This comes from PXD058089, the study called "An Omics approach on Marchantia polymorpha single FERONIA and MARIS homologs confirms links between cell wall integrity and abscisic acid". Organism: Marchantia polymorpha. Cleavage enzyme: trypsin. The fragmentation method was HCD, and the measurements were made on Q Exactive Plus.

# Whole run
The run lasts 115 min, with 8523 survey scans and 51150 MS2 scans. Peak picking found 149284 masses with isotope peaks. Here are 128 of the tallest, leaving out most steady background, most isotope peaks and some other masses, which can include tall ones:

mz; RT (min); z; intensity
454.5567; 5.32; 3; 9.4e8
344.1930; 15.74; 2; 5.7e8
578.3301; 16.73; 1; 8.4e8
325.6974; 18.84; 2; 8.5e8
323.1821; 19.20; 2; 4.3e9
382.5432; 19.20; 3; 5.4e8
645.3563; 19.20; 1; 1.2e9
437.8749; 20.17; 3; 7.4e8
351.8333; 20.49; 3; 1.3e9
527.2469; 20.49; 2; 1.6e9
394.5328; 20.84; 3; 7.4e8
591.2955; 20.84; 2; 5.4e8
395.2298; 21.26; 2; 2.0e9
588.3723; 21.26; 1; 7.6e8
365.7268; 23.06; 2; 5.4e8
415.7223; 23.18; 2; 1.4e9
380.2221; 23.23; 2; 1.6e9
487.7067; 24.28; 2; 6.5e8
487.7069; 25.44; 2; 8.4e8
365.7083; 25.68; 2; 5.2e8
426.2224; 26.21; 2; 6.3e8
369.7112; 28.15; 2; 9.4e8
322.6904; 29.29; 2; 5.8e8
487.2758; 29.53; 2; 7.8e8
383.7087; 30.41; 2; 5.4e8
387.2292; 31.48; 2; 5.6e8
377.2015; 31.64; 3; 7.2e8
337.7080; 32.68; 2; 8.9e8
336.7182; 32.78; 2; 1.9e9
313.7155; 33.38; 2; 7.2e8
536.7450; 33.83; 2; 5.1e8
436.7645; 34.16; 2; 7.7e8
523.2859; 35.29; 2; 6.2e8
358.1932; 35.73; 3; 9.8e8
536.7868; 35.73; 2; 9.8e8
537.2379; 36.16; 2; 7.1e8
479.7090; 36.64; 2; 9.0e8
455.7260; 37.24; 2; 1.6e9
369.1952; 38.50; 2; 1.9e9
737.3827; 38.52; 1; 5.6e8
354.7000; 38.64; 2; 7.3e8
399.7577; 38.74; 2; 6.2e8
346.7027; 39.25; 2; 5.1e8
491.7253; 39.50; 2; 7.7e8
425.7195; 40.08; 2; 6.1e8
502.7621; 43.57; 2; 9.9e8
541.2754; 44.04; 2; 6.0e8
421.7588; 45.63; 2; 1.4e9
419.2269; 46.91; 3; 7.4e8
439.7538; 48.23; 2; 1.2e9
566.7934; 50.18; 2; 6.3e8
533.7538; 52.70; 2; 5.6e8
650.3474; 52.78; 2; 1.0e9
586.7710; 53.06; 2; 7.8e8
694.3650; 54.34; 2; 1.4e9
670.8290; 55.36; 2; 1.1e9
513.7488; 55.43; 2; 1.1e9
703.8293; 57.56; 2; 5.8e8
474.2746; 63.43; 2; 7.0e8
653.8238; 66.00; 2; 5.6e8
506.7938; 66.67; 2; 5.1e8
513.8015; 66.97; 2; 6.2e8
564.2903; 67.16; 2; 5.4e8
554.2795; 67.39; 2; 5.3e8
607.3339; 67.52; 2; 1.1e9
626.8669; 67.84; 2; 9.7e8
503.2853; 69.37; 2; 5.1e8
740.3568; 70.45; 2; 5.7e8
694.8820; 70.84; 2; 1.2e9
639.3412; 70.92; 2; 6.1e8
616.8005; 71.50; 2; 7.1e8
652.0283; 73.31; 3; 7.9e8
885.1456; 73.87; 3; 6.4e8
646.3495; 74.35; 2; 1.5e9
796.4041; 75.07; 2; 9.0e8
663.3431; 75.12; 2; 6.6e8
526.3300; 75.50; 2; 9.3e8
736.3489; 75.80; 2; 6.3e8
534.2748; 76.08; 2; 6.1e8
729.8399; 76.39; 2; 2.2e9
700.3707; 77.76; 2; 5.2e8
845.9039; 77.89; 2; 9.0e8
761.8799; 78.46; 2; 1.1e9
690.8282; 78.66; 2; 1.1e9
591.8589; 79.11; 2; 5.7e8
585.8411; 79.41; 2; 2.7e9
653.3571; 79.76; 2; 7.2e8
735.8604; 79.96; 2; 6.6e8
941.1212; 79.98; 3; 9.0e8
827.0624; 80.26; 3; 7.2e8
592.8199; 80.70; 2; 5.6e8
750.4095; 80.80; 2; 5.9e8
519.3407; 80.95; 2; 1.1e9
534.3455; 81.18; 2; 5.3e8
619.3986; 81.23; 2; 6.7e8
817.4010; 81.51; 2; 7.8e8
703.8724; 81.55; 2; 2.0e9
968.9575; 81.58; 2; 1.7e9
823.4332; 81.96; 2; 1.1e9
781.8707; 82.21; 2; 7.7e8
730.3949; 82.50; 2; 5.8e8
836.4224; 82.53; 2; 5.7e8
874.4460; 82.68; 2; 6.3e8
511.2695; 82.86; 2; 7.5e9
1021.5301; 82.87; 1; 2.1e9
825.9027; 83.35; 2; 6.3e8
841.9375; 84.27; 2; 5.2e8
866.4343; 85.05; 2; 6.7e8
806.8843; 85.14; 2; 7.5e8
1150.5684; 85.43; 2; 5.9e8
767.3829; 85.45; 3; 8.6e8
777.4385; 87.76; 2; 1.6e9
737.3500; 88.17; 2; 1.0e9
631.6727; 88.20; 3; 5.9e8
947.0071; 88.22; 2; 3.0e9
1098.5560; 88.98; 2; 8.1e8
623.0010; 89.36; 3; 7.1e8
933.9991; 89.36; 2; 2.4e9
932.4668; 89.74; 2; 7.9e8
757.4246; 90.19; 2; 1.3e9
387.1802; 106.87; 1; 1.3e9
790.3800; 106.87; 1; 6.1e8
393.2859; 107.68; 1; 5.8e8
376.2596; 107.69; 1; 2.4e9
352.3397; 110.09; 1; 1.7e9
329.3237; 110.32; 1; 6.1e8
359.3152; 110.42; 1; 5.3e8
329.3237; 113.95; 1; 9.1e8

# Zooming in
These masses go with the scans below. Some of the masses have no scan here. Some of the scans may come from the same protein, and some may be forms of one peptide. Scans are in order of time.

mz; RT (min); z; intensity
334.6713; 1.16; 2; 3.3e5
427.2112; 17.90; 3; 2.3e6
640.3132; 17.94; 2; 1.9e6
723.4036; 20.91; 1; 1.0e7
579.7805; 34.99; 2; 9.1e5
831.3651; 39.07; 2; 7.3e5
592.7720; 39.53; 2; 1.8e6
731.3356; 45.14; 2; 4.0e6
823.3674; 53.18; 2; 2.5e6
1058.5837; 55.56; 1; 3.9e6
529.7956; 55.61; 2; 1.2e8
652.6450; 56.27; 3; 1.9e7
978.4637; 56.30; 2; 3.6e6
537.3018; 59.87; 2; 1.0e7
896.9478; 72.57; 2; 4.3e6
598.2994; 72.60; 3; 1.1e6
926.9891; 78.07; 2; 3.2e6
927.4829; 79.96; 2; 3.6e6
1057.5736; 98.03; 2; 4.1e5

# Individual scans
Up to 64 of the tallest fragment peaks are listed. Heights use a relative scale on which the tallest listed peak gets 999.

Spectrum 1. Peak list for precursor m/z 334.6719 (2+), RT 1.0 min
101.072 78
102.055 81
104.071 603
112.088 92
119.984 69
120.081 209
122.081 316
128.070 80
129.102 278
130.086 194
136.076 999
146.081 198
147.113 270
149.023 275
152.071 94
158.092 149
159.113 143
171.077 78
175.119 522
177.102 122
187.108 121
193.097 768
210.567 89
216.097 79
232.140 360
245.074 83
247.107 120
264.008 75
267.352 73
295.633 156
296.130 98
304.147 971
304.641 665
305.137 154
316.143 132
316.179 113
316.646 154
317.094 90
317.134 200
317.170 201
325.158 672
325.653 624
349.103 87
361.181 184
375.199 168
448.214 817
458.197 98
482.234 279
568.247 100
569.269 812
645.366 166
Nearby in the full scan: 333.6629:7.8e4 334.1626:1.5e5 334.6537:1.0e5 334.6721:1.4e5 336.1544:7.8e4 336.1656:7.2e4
Top candidate: no confident match

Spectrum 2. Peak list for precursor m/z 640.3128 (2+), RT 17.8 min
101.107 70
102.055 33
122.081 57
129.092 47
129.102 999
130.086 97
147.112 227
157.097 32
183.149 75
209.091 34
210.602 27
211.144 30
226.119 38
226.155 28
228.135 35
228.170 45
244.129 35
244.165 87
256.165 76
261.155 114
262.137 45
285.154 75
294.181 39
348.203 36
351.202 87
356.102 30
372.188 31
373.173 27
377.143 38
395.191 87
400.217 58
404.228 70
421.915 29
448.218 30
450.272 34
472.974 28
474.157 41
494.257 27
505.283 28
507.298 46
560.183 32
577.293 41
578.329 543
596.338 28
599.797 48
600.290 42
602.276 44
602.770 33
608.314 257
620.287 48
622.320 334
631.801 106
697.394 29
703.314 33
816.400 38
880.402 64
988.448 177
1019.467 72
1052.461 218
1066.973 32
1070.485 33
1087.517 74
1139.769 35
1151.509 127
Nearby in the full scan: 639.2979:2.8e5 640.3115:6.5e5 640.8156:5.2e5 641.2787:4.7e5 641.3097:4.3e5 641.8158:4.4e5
Top candidate: KVGDIM[Oxidation]TEENK [very high]
Protein: CBS domain-containing protein (AXG93_4751s1240, A0A176VE52)
Peaks accounted for: 147.112 = y1 | 261.155 = y2 | 620.287 = y5 | 880.402 = y7 | 1052.461 = y9 | 228.170 = b2 | 400.217 = b4 | 1019.467 = b9 | 129.102 = y1-H2O | 130.086 = y1-NH3 | 244.129 = y2-NH3 | 372.188 = y3-H2O | 373.173 = y3-NH3 | 602.276 = y5-H2O | 1087.517 = y10-CH4SO | 211.144 = b2-NH3 | 596.338 = b6-CH4SO | 101.107 = a1 | 608.314 = precursor-CH4SO++ | 631.801 = precursor-NH3++ | 102.055 = immonium E

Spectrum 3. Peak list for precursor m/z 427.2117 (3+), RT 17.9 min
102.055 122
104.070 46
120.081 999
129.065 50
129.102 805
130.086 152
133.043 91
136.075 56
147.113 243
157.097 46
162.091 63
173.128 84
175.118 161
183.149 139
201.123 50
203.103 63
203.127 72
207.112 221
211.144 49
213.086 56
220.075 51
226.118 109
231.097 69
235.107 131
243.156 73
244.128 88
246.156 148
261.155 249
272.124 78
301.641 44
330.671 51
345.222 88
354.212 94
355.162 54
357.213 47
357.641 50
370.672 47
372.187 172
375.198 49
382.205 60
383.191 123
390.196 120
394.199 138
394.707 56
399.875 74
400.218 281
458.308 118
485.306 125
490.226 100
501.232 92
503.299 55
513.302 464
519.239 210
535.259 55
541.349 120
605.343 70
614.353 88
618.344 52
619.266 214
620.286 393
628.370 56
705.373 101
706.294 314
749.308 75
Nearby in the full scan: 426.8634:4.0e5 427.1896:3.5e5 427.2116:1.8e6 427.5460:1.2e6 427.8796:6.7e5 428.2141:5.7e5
Same neutral mass as scan 2, in a different charge state and at about the same time. The peaks in common include that scan's b4, y1, y2 and y5.
Top candidate: KVGDIM[Oxidation]TEENK [very high]
Protein: CBS domain-containing protein (AXG93_4751s1240, A0A176VE52)
Peaks accounted for: 147.113 = y1 | 261.155 = y2 | 390.196 = y3 | 519.239 = y4 | 620.286 = y5 | 400.218 = b4 | 513.302 = b5 | 330.671 = b6++ | 129.102 = y1-H2O | 130.086 = y1-NH3 | 244.128 = y2-NH3 | 372.187 = y3-H2O | 501.232 = y4-H2O | 301.641 = y5-H2O++ | 749.308 = y6-H2O | 211.144 = b2-NH3 | 382.205 = b4-H2O | 383.191 = b4-NH3 | 485.306 = a5 | 272.124 = internal-VGD | 102.055 = immonium E

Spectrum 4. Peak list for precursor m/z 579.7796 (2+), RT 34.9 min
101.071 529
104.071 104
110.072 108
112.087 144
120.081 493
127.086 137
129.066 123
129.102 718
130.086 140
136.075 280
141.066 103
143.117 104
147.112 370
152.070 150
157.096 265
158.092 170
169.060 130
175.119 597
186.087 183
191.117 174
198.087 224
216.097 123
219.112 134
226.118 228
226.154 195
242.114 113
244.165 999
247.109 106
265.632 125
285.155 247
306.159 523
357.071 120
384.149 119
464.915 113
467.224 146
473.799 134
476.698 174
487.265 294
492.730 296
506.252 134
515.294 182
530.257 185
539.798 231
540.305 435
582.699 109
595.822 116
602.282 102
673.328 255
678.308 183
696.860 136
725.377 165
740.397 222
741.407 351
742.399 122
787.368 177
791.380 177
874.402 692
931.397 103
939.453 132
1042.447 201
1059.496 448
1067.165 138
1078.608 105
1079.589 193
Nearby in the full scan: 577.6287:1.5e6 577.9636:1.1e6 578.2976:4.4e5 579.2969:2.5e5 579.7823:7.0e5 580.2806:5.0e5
Top candidate: VGQSNADGWPK [very high]
Protein: E3 ubiquitin-protein ligase (AXG93_3483s1160, A0A176WBV9)
Peaks accounted for: 147.112 = y1 | 244.165 = y2 | 487.265 = y4 | 673.328 = y6 | 787.368 = y7 | 874.402 = y8 | 157.096 = b2 | 285.155 = b3 | 130.086 = y1-NH3 | 226.154 = y2-H2O | 492.730 = y9-H2O++ | 1042.447 = y10-NH3 | 129.102 = a2 | 101.071 = immonium Q

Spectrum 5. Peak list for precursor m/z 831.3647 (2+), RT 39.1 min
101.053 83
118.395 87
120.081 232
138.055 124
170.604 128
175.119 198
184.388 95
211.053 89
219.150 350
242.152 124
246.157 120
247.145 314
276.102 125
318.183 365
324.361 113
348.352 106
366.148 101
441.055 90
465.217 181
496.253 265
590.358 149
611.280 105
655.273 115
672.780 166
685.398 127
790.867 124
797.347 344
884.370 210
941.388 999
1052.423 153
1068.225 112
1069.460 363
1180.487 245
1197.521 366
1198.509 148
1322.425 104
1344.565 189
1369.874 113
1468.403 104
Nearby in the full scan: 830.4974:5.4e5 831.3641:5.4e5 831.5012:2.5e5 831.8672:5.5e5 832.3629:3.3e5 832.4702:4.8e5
Top candidate: VFAM[Oxidation]QQGSGEDSYAR [very high]
Protein: Uncharacterized protein (Mp_4g06660, A0AAF6B742)
Peaks accounted for: 175.119 = y1 | 246.157 = y2 | 496.253 = y4 | 611.280 = y5 | 797.347 = y7 | 884.370 = y8 | 941.388 = y9 | 1069.460 = y10 | 1197.521 = y11 | 1344.565 = y12 | 672.780 = y12++ | 247.145 = b2 | 318.183 = b3 | 465.217 = b4 | 1052.423 = y10-NH3 | 1180.487 = y11-NH3 | 219.150 = a2 | 276.102 = internal-M[Oxidation]Q | 366.148 = internal-FAM[Oxidation] | 120.081 = immonium F

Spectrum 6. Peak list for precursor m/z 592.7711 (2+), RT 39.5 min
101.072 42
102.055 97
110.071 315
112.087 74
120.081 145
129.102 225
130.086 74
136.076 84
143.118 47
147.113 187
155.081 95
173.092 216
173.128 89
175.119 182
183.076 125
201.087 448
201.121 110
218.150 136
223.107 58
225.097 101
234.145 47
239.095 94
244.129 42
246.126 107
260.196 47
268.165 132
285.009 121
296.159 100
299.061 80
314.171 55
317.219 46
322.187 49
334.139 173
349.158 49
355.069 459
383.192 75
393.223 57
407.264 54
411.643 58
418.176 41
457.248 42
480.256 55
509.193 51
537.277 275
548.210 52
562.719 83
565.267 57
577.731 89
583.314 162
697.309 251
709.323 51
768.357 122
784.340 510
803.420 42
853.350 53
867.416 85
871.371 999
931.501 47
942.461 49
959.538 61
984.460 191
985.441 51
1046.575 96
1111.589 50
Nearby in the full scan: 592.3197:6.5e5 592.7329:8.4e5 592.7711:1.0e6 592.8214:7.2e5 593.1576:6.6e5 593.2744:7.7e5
Top candidate: EAISSC[Carbamidomethyl]GSAFR [very high]
Protein: Uncharacterized protein (Mp_4g06660, A0AAF6B742)
Peaks accounted for: 175.119 = y1 | 322.187 = y2 | 393.223 = y3 | 480.256 = y4 | 537.277 = y5 | 697.309 = y6 | 349.158 = y6++ | 784.340 = y7 | 871.371 = y8 | 984.460 = y9 | 201.087 = b2 | 314.171 = b3 | 183.076 = b2-H2O | 296.159 = b3-H2O | 383.192 = b4-H2O | 102.055 = a1 | 173.092 = a2 | 112.087 = immonium R-NH3 | 120.081 = immonium F

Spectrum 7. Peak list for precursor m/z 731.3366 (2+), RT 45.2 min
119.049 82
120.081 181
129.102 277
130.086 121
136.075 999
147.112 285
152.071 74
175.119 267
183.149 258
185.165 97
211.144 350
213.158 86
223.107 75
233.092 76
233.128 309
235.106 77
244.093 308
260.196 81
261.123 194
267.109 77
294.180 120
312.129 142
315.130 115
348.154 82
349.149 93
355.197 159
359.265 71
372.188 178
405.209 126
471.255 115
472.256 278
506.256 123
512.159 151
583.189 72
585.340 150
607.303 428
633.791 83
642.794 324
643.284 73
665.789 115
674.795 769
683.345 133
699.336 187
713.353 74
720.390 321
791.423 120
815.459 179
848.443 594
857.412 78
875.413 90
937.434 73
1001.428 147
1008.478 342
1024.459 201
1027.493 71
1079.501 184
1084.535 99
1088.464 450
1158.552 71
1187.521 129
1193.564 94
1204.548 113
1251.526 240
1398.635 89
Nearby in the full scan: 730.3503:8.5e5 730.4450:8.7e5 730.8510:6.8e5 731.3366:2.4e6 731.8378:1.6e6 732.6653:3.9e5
Top candidate: LPYSGNM[Oxidation]NSSTFK [very high]
Protein: E3 ubiquitin-protein ligase (AXG93_3483s1160, A0A176WBV9)
Peaks accounted for: 147.112 = y1 | 294.180 = y2 | 1001.428 = y9 | 1088.464 = y10 | 1251.526 = y11 | 674.795 = y12++ | 211.144 = b2 | 129.102 = y1-H2O | 130.086 = y1-NH3 | 937.434 = y9-CH4SO | 1024.459 = y10-CH4SO | 1187.521 = y11-CH4SO | 642.794 = y12-CH4SO++ | 665.789 = y12-H2O++ | 183.149 = a2 | 699.336 = precursor-CH4SO++ | 348.154 = internal-PYS | 120.081 = immonium F | 136.075 = immonium Y

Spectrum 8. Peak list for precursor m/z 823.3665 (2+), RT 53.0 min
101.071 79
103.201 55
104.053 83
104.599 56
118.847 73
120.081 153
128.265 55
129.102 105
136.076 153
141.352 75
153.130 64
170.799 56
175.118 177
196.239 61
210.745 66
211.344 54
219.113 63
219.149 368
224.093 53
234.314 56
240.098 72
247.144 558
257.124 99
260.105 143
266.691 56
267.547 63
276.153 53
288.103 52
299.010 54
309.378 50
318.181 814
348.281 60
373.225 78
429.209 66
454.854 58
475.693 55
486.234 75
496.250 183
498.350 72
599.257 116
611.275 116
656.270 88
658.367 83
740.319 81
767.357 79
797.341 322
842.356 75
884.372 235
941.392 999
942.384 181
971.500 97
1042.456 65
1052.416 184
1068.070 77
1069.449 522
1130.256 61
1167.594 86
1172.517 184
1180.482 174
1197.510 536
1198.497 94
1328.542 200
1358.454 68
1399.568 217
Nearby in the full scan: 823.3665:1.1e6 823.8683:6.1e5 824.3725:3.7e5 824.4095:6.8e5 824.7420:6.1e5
Against scan 5, the neutral mass is about 16.00 Da lighter. Recurring here: scan 5's y1, y4, y5, y7, y8, y9, y10 and y11. Moved by the same mass: scan 5's y12 to 1328.542.
Top candidate: VFAMQQGSGEDSYAR [very high]
Protein: Uncharacterized protein (Mp_4g06660, A0AAF6B742)
Peaks accounted for: 175.118 = y1 | 496.250 = y4 | 611.275 = y5 | 740.319 = y6 | 797.341 = y7 | 884.372 = y8 | 941.392 = y9 | 1069.449 = y10 | 1197.510 = y11 | 599.257 = y11++ | 1328.542 = y12 | 247.144 = b2 | 318.181 = b3 | 1052.416 = y10-NH3 | 1180.482 = y11-NH3 | 656.270 = y12-NH3++ | 219.149 = a2 | 219.113 = internal-FA | 257.124 = internal-QQ | 260.105 = internal-MQ | 101.071 = immonium Q | 104.053 = immonium M | 120.081 = immonium F | 136.076 = immonium Y

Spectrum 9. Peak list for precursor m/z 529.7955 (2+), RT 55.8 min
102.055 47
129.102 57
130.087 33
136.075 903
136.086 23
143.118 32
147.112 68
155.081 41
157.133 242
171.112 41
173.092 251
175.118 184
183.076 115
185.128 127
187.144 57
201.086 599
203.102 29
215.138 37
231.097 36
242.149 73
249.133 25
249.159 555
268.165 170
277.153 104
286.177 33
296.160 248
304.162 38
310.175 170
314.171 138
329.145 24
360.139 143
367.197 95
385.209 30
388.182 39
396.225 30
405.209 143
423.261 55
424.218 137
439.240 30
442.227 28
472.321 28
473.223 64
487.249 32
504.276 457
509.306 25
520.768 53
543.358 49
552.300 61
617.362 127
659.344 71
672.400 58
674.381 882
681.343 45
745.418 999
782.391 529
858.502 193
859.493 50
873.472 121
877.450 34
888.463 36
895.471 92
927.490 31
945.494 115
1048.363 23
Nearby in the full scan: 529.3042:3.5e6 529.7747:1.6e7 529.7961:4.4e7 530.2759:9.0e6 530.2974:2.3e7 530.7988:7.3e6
Top candidate: EAIAGIVTER [very high]
Protein: CBS domain-containing protein (AXG93_4751s1240, A0A176VE52)
Peaks accounted for: 175.118 = y1 | 304.162 = y2 | 405.209 = y3 | 504.276 = y4 | 617.362 = y5 | 674.381 = y6 | 745.418 = y7 | 858.502 = y8 | 201.086 = b2 | 314.171 = b3 | 385.209 = b4 | 442.227 = b5 | 388.182 = y3-NH3 | 487.249 = y4-NH3 | 183.076 = b2-H2O | 296.160 = b3-H2O | 367.197 = b4-H2O | 424.218 = b5-H2O | 102.055 = a1 | 173.092 = a2 | 286.177 = a3 | 143.118 = internal-GI-CO | 157.133 = internal-AI-CO | 171.112 = internal-GI | 185.128 = internal-AI | 203.102 = internal-TE-CO | 231.097 = internal-TE | 242.149 = internal-IAG
Further peaks fit a co-eluting peptide: YLTEEIYK [z=2] - 147.112 = y1 | 277.153 = b2 | 310.175 = y2 | 423.261 = y3 | 552.300 = y4 | 681.343 = y5 | 782.391 = y6 | 895.471 = y7

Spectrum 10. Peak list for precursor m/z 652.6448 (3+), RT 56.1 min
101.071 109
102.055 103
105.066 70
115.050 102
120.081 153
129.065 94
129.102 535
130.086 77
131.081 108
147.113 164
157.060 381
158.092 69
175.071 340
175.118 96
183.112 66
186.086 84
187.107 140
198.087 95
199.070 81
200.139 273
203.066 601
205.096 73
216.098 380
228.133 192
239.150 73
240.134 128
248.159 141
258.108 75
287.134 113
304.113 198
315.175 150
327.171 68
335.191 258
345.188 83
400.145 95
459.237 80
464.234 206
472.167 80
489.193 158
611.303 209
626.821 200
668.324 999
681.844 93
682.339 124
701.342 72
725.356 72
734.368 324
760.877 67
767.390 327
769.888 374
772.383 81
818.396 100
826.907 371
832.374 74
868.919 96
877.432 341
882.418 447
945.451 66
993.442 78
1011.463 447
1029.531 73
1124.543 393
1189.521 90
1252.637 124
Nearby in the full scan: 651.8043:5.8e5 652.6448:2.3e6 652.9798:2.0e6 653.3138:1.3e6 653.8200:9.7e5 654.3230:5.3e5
Top candidate: SDTNASQKLEDVGFESTK [very high]
Protein: CBS domain-containing protein (AXG93_4751s1240, A0A176VE52)
Peaks accounted for: 147.113 = y1 | 248.159 = y2 | 335.191 = y3 | 464.234 = y4 | 611.303 = y5 | 668.324 = y6 | 767.390 = y7 | 882.418 = y8 | 1011.463 = y9 | 1124.543 = y10 | 1252.637 = y11 | 626.821 = y11++ | 734.368 = y13++ | 769.888 = y14++ | 826.907 = y15++ | 877.432 = y16++ | 203.066 = b2 | 304.113 = b3 | 489.193 = b5 | 832.374 = b8 | 1189.521 = b11 | 129.102 = y1-H2O | 130.086 = y1-NH3 | 993.442 = y9-H2O | 681.844 = y12-H2O++ | 682.339 = y12-NH3++ | 725.356 = y13-H2O++ | 760.877 = y14-H2O++ | 818.396 = y15-NH3++ | 868.919 = y16-NH3++ | 400.145 = b4-H2O | 472.167 = b5-NH3 | 175.071 = a2 | 158.092 = internal-NA-CO | 186.086 = internal-NA | 198.087 = internal-TN-H2O | 205.096 = internal-GF | 216.098 = internal-TN | 287.134 = internal-TNA | 101.071 = immonium Q | 102.055 = immonium E | 120.081 = immonium F

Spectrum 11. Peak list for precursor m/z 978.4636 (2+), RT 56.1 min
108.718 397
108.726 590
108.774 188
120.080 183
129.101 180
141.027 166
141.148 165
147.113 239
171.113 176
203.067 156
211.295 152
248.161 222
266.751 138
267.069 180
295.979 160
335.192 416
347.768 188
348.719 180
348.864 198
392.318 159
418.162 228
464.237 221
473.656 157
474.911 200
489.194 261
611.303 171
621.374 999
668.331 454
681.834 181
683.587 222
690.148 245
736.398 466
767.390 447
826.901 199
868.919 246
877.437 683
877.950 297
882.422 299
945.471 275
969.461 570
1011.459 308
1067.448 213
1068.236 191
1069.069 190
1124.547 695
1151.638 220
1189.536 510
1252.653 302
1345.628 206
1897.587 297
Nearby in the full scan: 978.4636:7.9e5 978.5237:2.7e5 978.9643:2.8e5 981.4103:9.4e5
Same neutral mass as scan 10, at another charge and at about the same time. Recurring here: scan 10's y6, y7, y8, y9, y10, y11, y15++ and y16++.
Top candidate: SDTNASQKLEDVGFESTK [very high]
Protein: CBS domain-containing protein (AXG93_4751s1240, A0A176VE52)
Peaks accounted for: 147.113 = y1 | 248.161 = y2 | 335.192 = y3 | 464.237 = y4 | 611.303 = y5 | 668.331 = y6 | 767.390 = y7 | 882.422 = y8 | 1011.459 = y9 | 1124.547 = y10 | 1252.653 = y11 | 826.901 = y15++ | 877.437 = y16++ | 203.067 = b2 | 418.162 = b4 | 489.194 = b5 | 945.471 = b9 | 1189.536 = b11 | 1345.628 = b13 | 129.101 = y1-H2O | 868.919 = y16-NH3++ | 969.461 = precursor-H2O++ | 120.080 = immonium F

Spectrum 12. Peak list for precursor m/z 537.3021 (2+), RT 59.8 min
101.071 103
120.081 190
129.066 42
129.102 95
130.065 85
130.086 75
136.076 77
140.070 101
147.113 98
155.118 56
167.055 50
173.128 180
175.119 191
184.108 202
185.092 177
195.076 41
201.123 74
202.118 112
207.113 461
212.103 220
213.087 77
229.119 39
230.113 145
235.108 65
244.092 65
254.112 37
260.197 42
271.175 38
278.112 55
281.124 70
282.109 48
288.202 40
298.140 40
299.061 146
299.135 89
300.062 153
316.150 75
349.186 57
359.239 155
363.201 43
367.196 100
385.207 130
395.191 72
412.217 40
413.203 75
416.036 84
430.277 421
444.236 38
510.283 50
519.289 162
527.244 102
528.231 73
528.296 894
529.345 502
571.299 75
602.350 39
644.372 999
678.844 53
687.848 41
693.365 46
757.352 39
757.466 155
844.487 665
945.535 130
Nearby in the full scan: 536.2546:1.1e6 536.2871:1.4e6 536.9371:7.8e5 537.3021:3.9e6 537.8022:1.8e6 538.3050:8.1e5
Top candidate: QTSIDVAALR [very high]
Protein: NAD(P)H-hydrate epimerase (Mp_1g29150, A0AAF6AVG2)
Peaks accounted for: 175.119 = y1 | 288.202 = y2 | 359.239 = y3 | 430.277 = y4 | 529.345 = y5 | 644.372 = y6 | 844.487 = y8 | 945.535 = y9 | 230.113 = b2 | 271.175 = y2-NH3 | 212.103 = b2-H2O | 213.087 = b2-NH3 | 299.135 = b3-H2O | 412.217 = b4-H2O | 413.203 = b4-NH3 | 527.244 = b5-H2O | 528.231 = b5-NH3 | 101.071 = a1 | 202.118 = a2 | 528.296 = precursor-H2O++ | 173.128 = internal-SI-CO | 201.123 = internal-SI | 229.119 = internal-ID | 298.140 = internal-SID-H2O | 316.150 = internal-SID

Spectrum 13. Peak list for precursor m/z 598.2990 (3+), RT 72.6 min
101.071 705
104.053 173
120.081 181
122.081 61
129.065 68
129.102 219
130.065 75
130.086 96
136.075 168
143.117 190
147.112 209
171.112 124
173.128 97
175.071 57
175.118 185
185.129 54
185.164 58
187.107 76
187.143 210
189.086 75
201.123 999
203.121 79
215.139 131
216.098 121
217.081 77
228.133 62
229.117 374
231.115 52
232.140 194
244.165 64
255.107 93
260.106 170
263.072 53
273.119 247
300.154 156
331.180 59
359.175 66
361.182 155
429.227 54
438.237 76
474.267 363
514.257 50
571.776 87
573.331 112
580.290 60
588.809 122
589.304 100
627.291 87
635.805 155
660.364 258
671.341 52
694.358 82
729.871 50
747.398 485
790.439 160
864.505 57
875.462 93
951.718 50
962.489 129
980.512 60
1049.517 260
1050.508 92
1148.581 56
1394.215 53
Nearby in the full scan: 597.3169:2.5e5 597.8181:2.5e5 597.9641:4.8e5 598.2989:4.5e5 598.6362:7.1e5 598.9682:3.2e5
Top candidate: GSQIGAMVSSQSSVIEGR [very high]
Protein: NAD(P)H-hydrate epimerase (Mp_1g29150, A0AAF6AVG2)
Peaks accounted for: 175.118 = y1 | 232.140 = y2 | 361.182 = y3 | 474.267 = y4 | 573.331 = y5 | 660.364 = y6 | 747.398 = y7 | 875.462 = y8 | 438.237 = y8++ | 962.489 = y9 | 1049.517 = y10 | 1148.581 = y11 | 273.119 = b3 | 514.257 = b6 | 429.227 = y8-H2O++ | 255.107 = b3-H2O | 627.291 = b7-H2O | 260.106 = internal-GAM | 300.154 = internal-IEG | 359.175 = internal-GAMV | 101.071 = immonium Q | 104.053 = immonium M

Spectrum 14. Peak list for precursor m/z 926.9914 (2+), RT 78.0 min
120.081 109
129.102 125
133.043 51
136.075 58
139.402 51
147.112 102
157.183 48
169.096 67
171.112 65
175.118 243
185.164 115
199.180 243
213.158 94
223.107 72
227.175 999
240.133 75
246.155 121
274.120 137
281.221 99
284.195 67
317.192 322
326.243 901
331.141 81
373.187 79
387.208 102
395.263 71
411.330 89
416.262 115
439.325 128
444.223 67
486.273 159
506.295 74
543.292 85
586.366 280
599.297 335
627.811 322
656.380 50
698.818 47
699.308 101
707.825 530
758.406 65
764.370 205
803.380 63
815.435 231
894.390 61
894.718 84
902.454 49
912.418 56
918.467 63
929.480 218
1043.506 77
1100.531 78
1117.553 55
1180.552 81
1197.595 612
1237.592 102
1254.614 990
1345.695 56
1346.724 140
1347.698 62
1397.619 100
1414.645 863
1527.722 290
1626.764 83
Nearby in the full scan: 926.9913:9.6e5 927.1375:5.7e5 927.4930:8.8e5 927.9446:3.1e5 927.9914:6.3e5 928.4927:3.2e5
Top candidate: ILVIC[Carbamidomethyl]GPGNNGGDGLVAAR [very high]
Protein: NAD(P)H-hydrate epimerase (Mp_1g29150, A0AAF6AVG2)
Peaks accounted for: 175.118 = y1 | 246.155 = y2 | 317.192 = y3 | 416.262 = y4 | 586.366 = y6 | 758.406 = y8 | 815.435 = y9 | 929.480 = y10 | 1043.506 = y11 | 1100.531 = y12 | 1197.595 = y13 | 599.297 = y13++ | 1254.614 = y14 | 627.811 = y14++ | 1414.645 = y15 | 707.825 = y15++ | 1527.722 = y16 | 764.370 = y16++ | 227.175 = b2 | 326.243 = b3 | 439.325 = b4 | 656.380 = b6 | 1180.552 = y13-NH3 | 1237.592 = y14-NH3 | 1397.619 = y15-NH3 | 698.818 = y15-H2O++ | 699.308 = y15-NH3++ | 199.180 = a2 | 411.330 = a4 | 918.467 = precursor-NH3++ | 171.112 = internal-GL | 185.164 = internal-LV-CO | 213.158 = internal-LV | 274.120 = internal-IC[Carbamidomethyl] | 284.195 = internal-LVA | 331.141 = internal-IC[Carbamidomethyl]G | 373.187 = internal-VIC[Carbamidomethyl] | 486.273 = internal-LVIC[Carbamidomethyl] | 133.043 = immonium C(cam)

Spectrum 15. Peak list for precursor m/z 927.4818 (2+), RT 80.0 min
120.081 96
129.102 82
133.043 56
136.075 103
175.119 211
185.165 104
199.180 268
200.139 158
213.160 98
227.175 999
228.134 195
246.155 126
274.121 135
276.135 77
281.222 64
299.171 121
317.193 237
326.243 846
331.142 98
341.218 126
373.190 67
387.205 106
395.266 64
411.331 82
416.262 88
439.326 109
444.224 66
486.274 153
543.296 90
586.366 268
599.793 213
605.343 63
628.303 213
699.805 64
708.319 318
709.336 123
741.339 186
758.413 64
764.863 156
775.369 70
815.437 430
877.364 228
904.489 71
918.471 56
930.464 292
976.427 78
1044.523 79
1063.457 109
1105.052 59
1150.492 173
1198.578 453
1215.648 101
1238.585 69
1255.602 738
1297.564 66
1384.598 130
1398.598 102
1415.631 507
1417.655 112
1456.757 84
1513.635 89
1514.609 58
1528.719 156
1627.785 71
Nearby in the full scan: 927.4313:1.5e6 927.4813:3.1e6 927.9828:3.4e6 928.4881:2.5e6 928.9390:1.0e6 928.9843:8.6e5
Against scan 14, the neutral mass is about 0.98 Da heavier. The peaks in common include scan 14's b4, y1, y2, y3, y4, y6, y8 and y9. Shifted by that mass, divided by the ion's charge: scan 14's y10 to 930.464, y13 to 1198.578, y13++ to 599.793, y14 to 1255.602, y14++ to 628.303.
Top candidate: ILVIC[Carbamidomethyl]GPGNN[Deamidated]GGDGLVAAR [very high]
Protein: NAD(P)H-hydrate epimerase (Mp_1g29150, A0AAF6AVG2)
Peaks accounted for: 175.119 = y1 | 246.155 = y2 | 317.193 = y3 | 416.262 = y4 | 586.366 = y6 | 758.413 = y8 | 815.437 = y9 | 930.464 = y10 | 1198.578 = y13 | 599.793 = y13++ | 1255.602 = y14 | 628.303 = y14++ | 1415.631 = y15 | 708.319 = y15++ | 1528.719 = y16 | 764.863 = y16++ | 1627.785 = y17 | 227.175 = b2 | 326.243 = b3 | 439.326 = b4 | 1238.585 = y14-NH3 | 1398.598 = y15-NH3 | 699.805 = y15-NH3++ | 199.180 = a2 | 411.331 = a4 | 918.471 = precursor-H2O++ | 185.165 = internal-LV-CO | 213.160 = internal-LV | 274.121 = internal-IC[Carbamidomethyl] | 331.142 = internal-IC[Carbamidomethyl]G | 341.218 = internal-GLVA | 373.190 = internal-VIC[Carbamidomethyl] | 486.274 = internal-LVIC[Carbamidomethyl] | 133.043 = immonium C(cam)

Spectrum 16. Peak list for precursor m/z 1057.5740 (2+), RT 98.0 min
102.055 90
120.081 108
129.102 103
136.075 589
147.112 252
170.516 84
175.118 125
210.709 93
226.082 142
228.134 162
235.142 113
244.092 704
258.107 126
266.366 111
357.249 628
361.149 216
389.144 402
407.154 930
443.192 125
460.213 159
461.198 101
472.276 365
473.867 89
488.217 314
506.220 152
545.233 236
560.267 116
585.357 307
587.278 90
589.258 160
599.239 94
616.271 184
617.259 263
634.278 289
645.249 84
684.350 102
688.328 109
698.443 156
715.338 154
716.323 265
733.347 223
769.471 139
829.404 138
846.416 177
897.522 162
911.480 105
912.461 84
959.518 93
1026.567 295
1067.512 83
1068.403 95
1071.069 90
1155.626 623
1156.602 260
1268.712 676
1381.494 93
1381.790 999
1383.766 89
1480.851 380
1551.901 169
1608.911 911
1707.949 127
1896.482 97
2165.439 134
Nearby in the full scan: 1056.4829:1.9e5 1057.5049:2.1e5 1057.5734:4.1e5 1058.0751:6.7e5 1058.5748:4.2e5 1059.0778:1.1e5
Top candidate: ENYVGAVLLEEQAILDPIK [very high]
Protein: NAD(P)H-hydrate epimerase (Mp_1g29150, A0AAF6AVG2)
Peaks accounted for: 147.112 = y1 | 357.249 = y3 | 472.276 = y4 | 585.357 = y5 | 698.443 = y6 | 769.471 = y7 | 897.522 = y8 | 1026.567 = y9 | 1155.626 = y10 | 1268.712 = y11 | 1381.790 = y12 | 1480.851 = y13 | 1551.901 = y14 | 1608.911 = y15 | 244.092 = b2 | 407.154 = b3 | 506.220 = b4 | 634.278 = b6 | 733.347 = b7 | 846.416 = b8 | 959.518 = b9 | 129.102 = y1-H2O | 226.082 = b2-H2O | 389.144 = b3-H2O | 488.217 = b4-H2O | 545.233 = b5-H2O | 616.271 = b6-H2O | 617.259 = b6-NH3 | 715.338 = b7-H2O | 716.323 = b7-NH3 | 829.404 = b8-NH3 | 102.055 = a1 | 228.134 = internal-VGA | 258.107 = internal-EQ | 136.075 = immonium Y

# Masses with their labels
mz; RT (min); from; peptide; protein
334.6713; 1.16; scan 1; not assigned; -
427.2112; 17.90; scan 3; KVGDIM[Oxidation]TEENK; CBS domain-containing protein (A0A176VE52)
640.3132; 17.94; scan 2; KVGDIM[Oxidation]TEENK; CBS domain-containing protein (A0A176VE52)
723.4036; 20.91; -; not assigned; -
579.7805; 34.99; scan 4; VGQSNADGWPK; E3 ubiquitin-protein ligase (A0A176WBV9)
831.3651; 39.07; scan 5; VFAM[Oxidation]QQGSGEDSYAR; Uncharacterized protein (A0AAF6B742)
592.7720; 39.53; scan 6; EAISSC[Carbamidomethyl]GSAFR; Uncharacterized protein (A0AAF6B742)
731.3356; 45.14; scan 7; LPYSGNM[Oxidation]NSSTFK; E3 ubiquitin-protein ligase (A0A176WBV9)
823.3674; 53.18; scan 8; VFAMQQGSGEDSYAR; Uncharacterized protein (A0AAF6B742)
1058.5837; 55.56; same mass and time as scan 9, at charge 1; EAIAGIVTER; CBS domain-containing protein (A0A176VE52)
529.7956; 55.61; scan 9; EAIAGIVTER; CBS domain-containing protein (A0A176VE52)
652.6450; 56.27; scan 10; SDTNASQKLEDVGFESTK; CBS domain-containing protein (A0A176VE52)
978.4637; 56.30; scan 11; SDTNASQKLEDVGFESTK; CBS domain-containing protein (A0A176VE52)
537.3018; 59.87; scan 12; QTSIDVAALR; NAD(P)H-hydrate epimerase (A0AAF6AVG2)
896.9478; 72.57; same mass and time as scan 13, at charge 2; GSQIGAMVSSQSSVIEGR; NAD(P)H-hydrate epimerase (A0AAF6AVG2)
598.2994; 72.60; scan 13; GSQIGAMVSSQSSVIEGR; NAD(P)H-hydrate epimerase (A0AAF6AVG2)
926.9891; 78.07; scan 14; ILVIC[Carbamidomethyl]GPGNNGGDGLVAAR; NAD(P)H-hydrate epimerase (A0AAF6AVG2)
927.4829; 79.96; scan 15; ILVIC[Carbamidomethyl]GPGNN[Deamidated]GGDGLVAAR; NAD(P)H-hydrate epimerase (A0AAF6AVG2)
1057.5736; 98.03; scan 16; ENYVGAVLLEEQAILDPIK; NAD(P)H-hydrate epimerase (A0AAF6AVG2)

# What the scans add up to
- Scans 2, 3, 9, 10 and 11: 3 peptides of CBS domain-containing protein (AXG93_4751s1240, A0A176VE52). These scans cover residues 31-48, 97-106 and 123-133 of its 198 residues.
- Scans 4 and 7: 2 peptides of E3 ubiquitin-protein ligase (AXG93_3483s1160, A0A176WBV9). These scans cover residues 770-780 and 1156-1168 of its 2282 residues.
- Scans 5, 6 and 8: 2 peptides of Uncharacterized protein (Mp_4g06660, A0AAF6B742). These scans cover residues 16-30 and 290-300 of its 394 residues.
- Scans 12, 13, 14, 15 and 16: 4 peptides of NAD(P)H-hydrate epimerase (Mp_1g29150, A0AAF6AVG2). These scans cover residues 188-206, 377-405 and 508-525 of its 596 residues.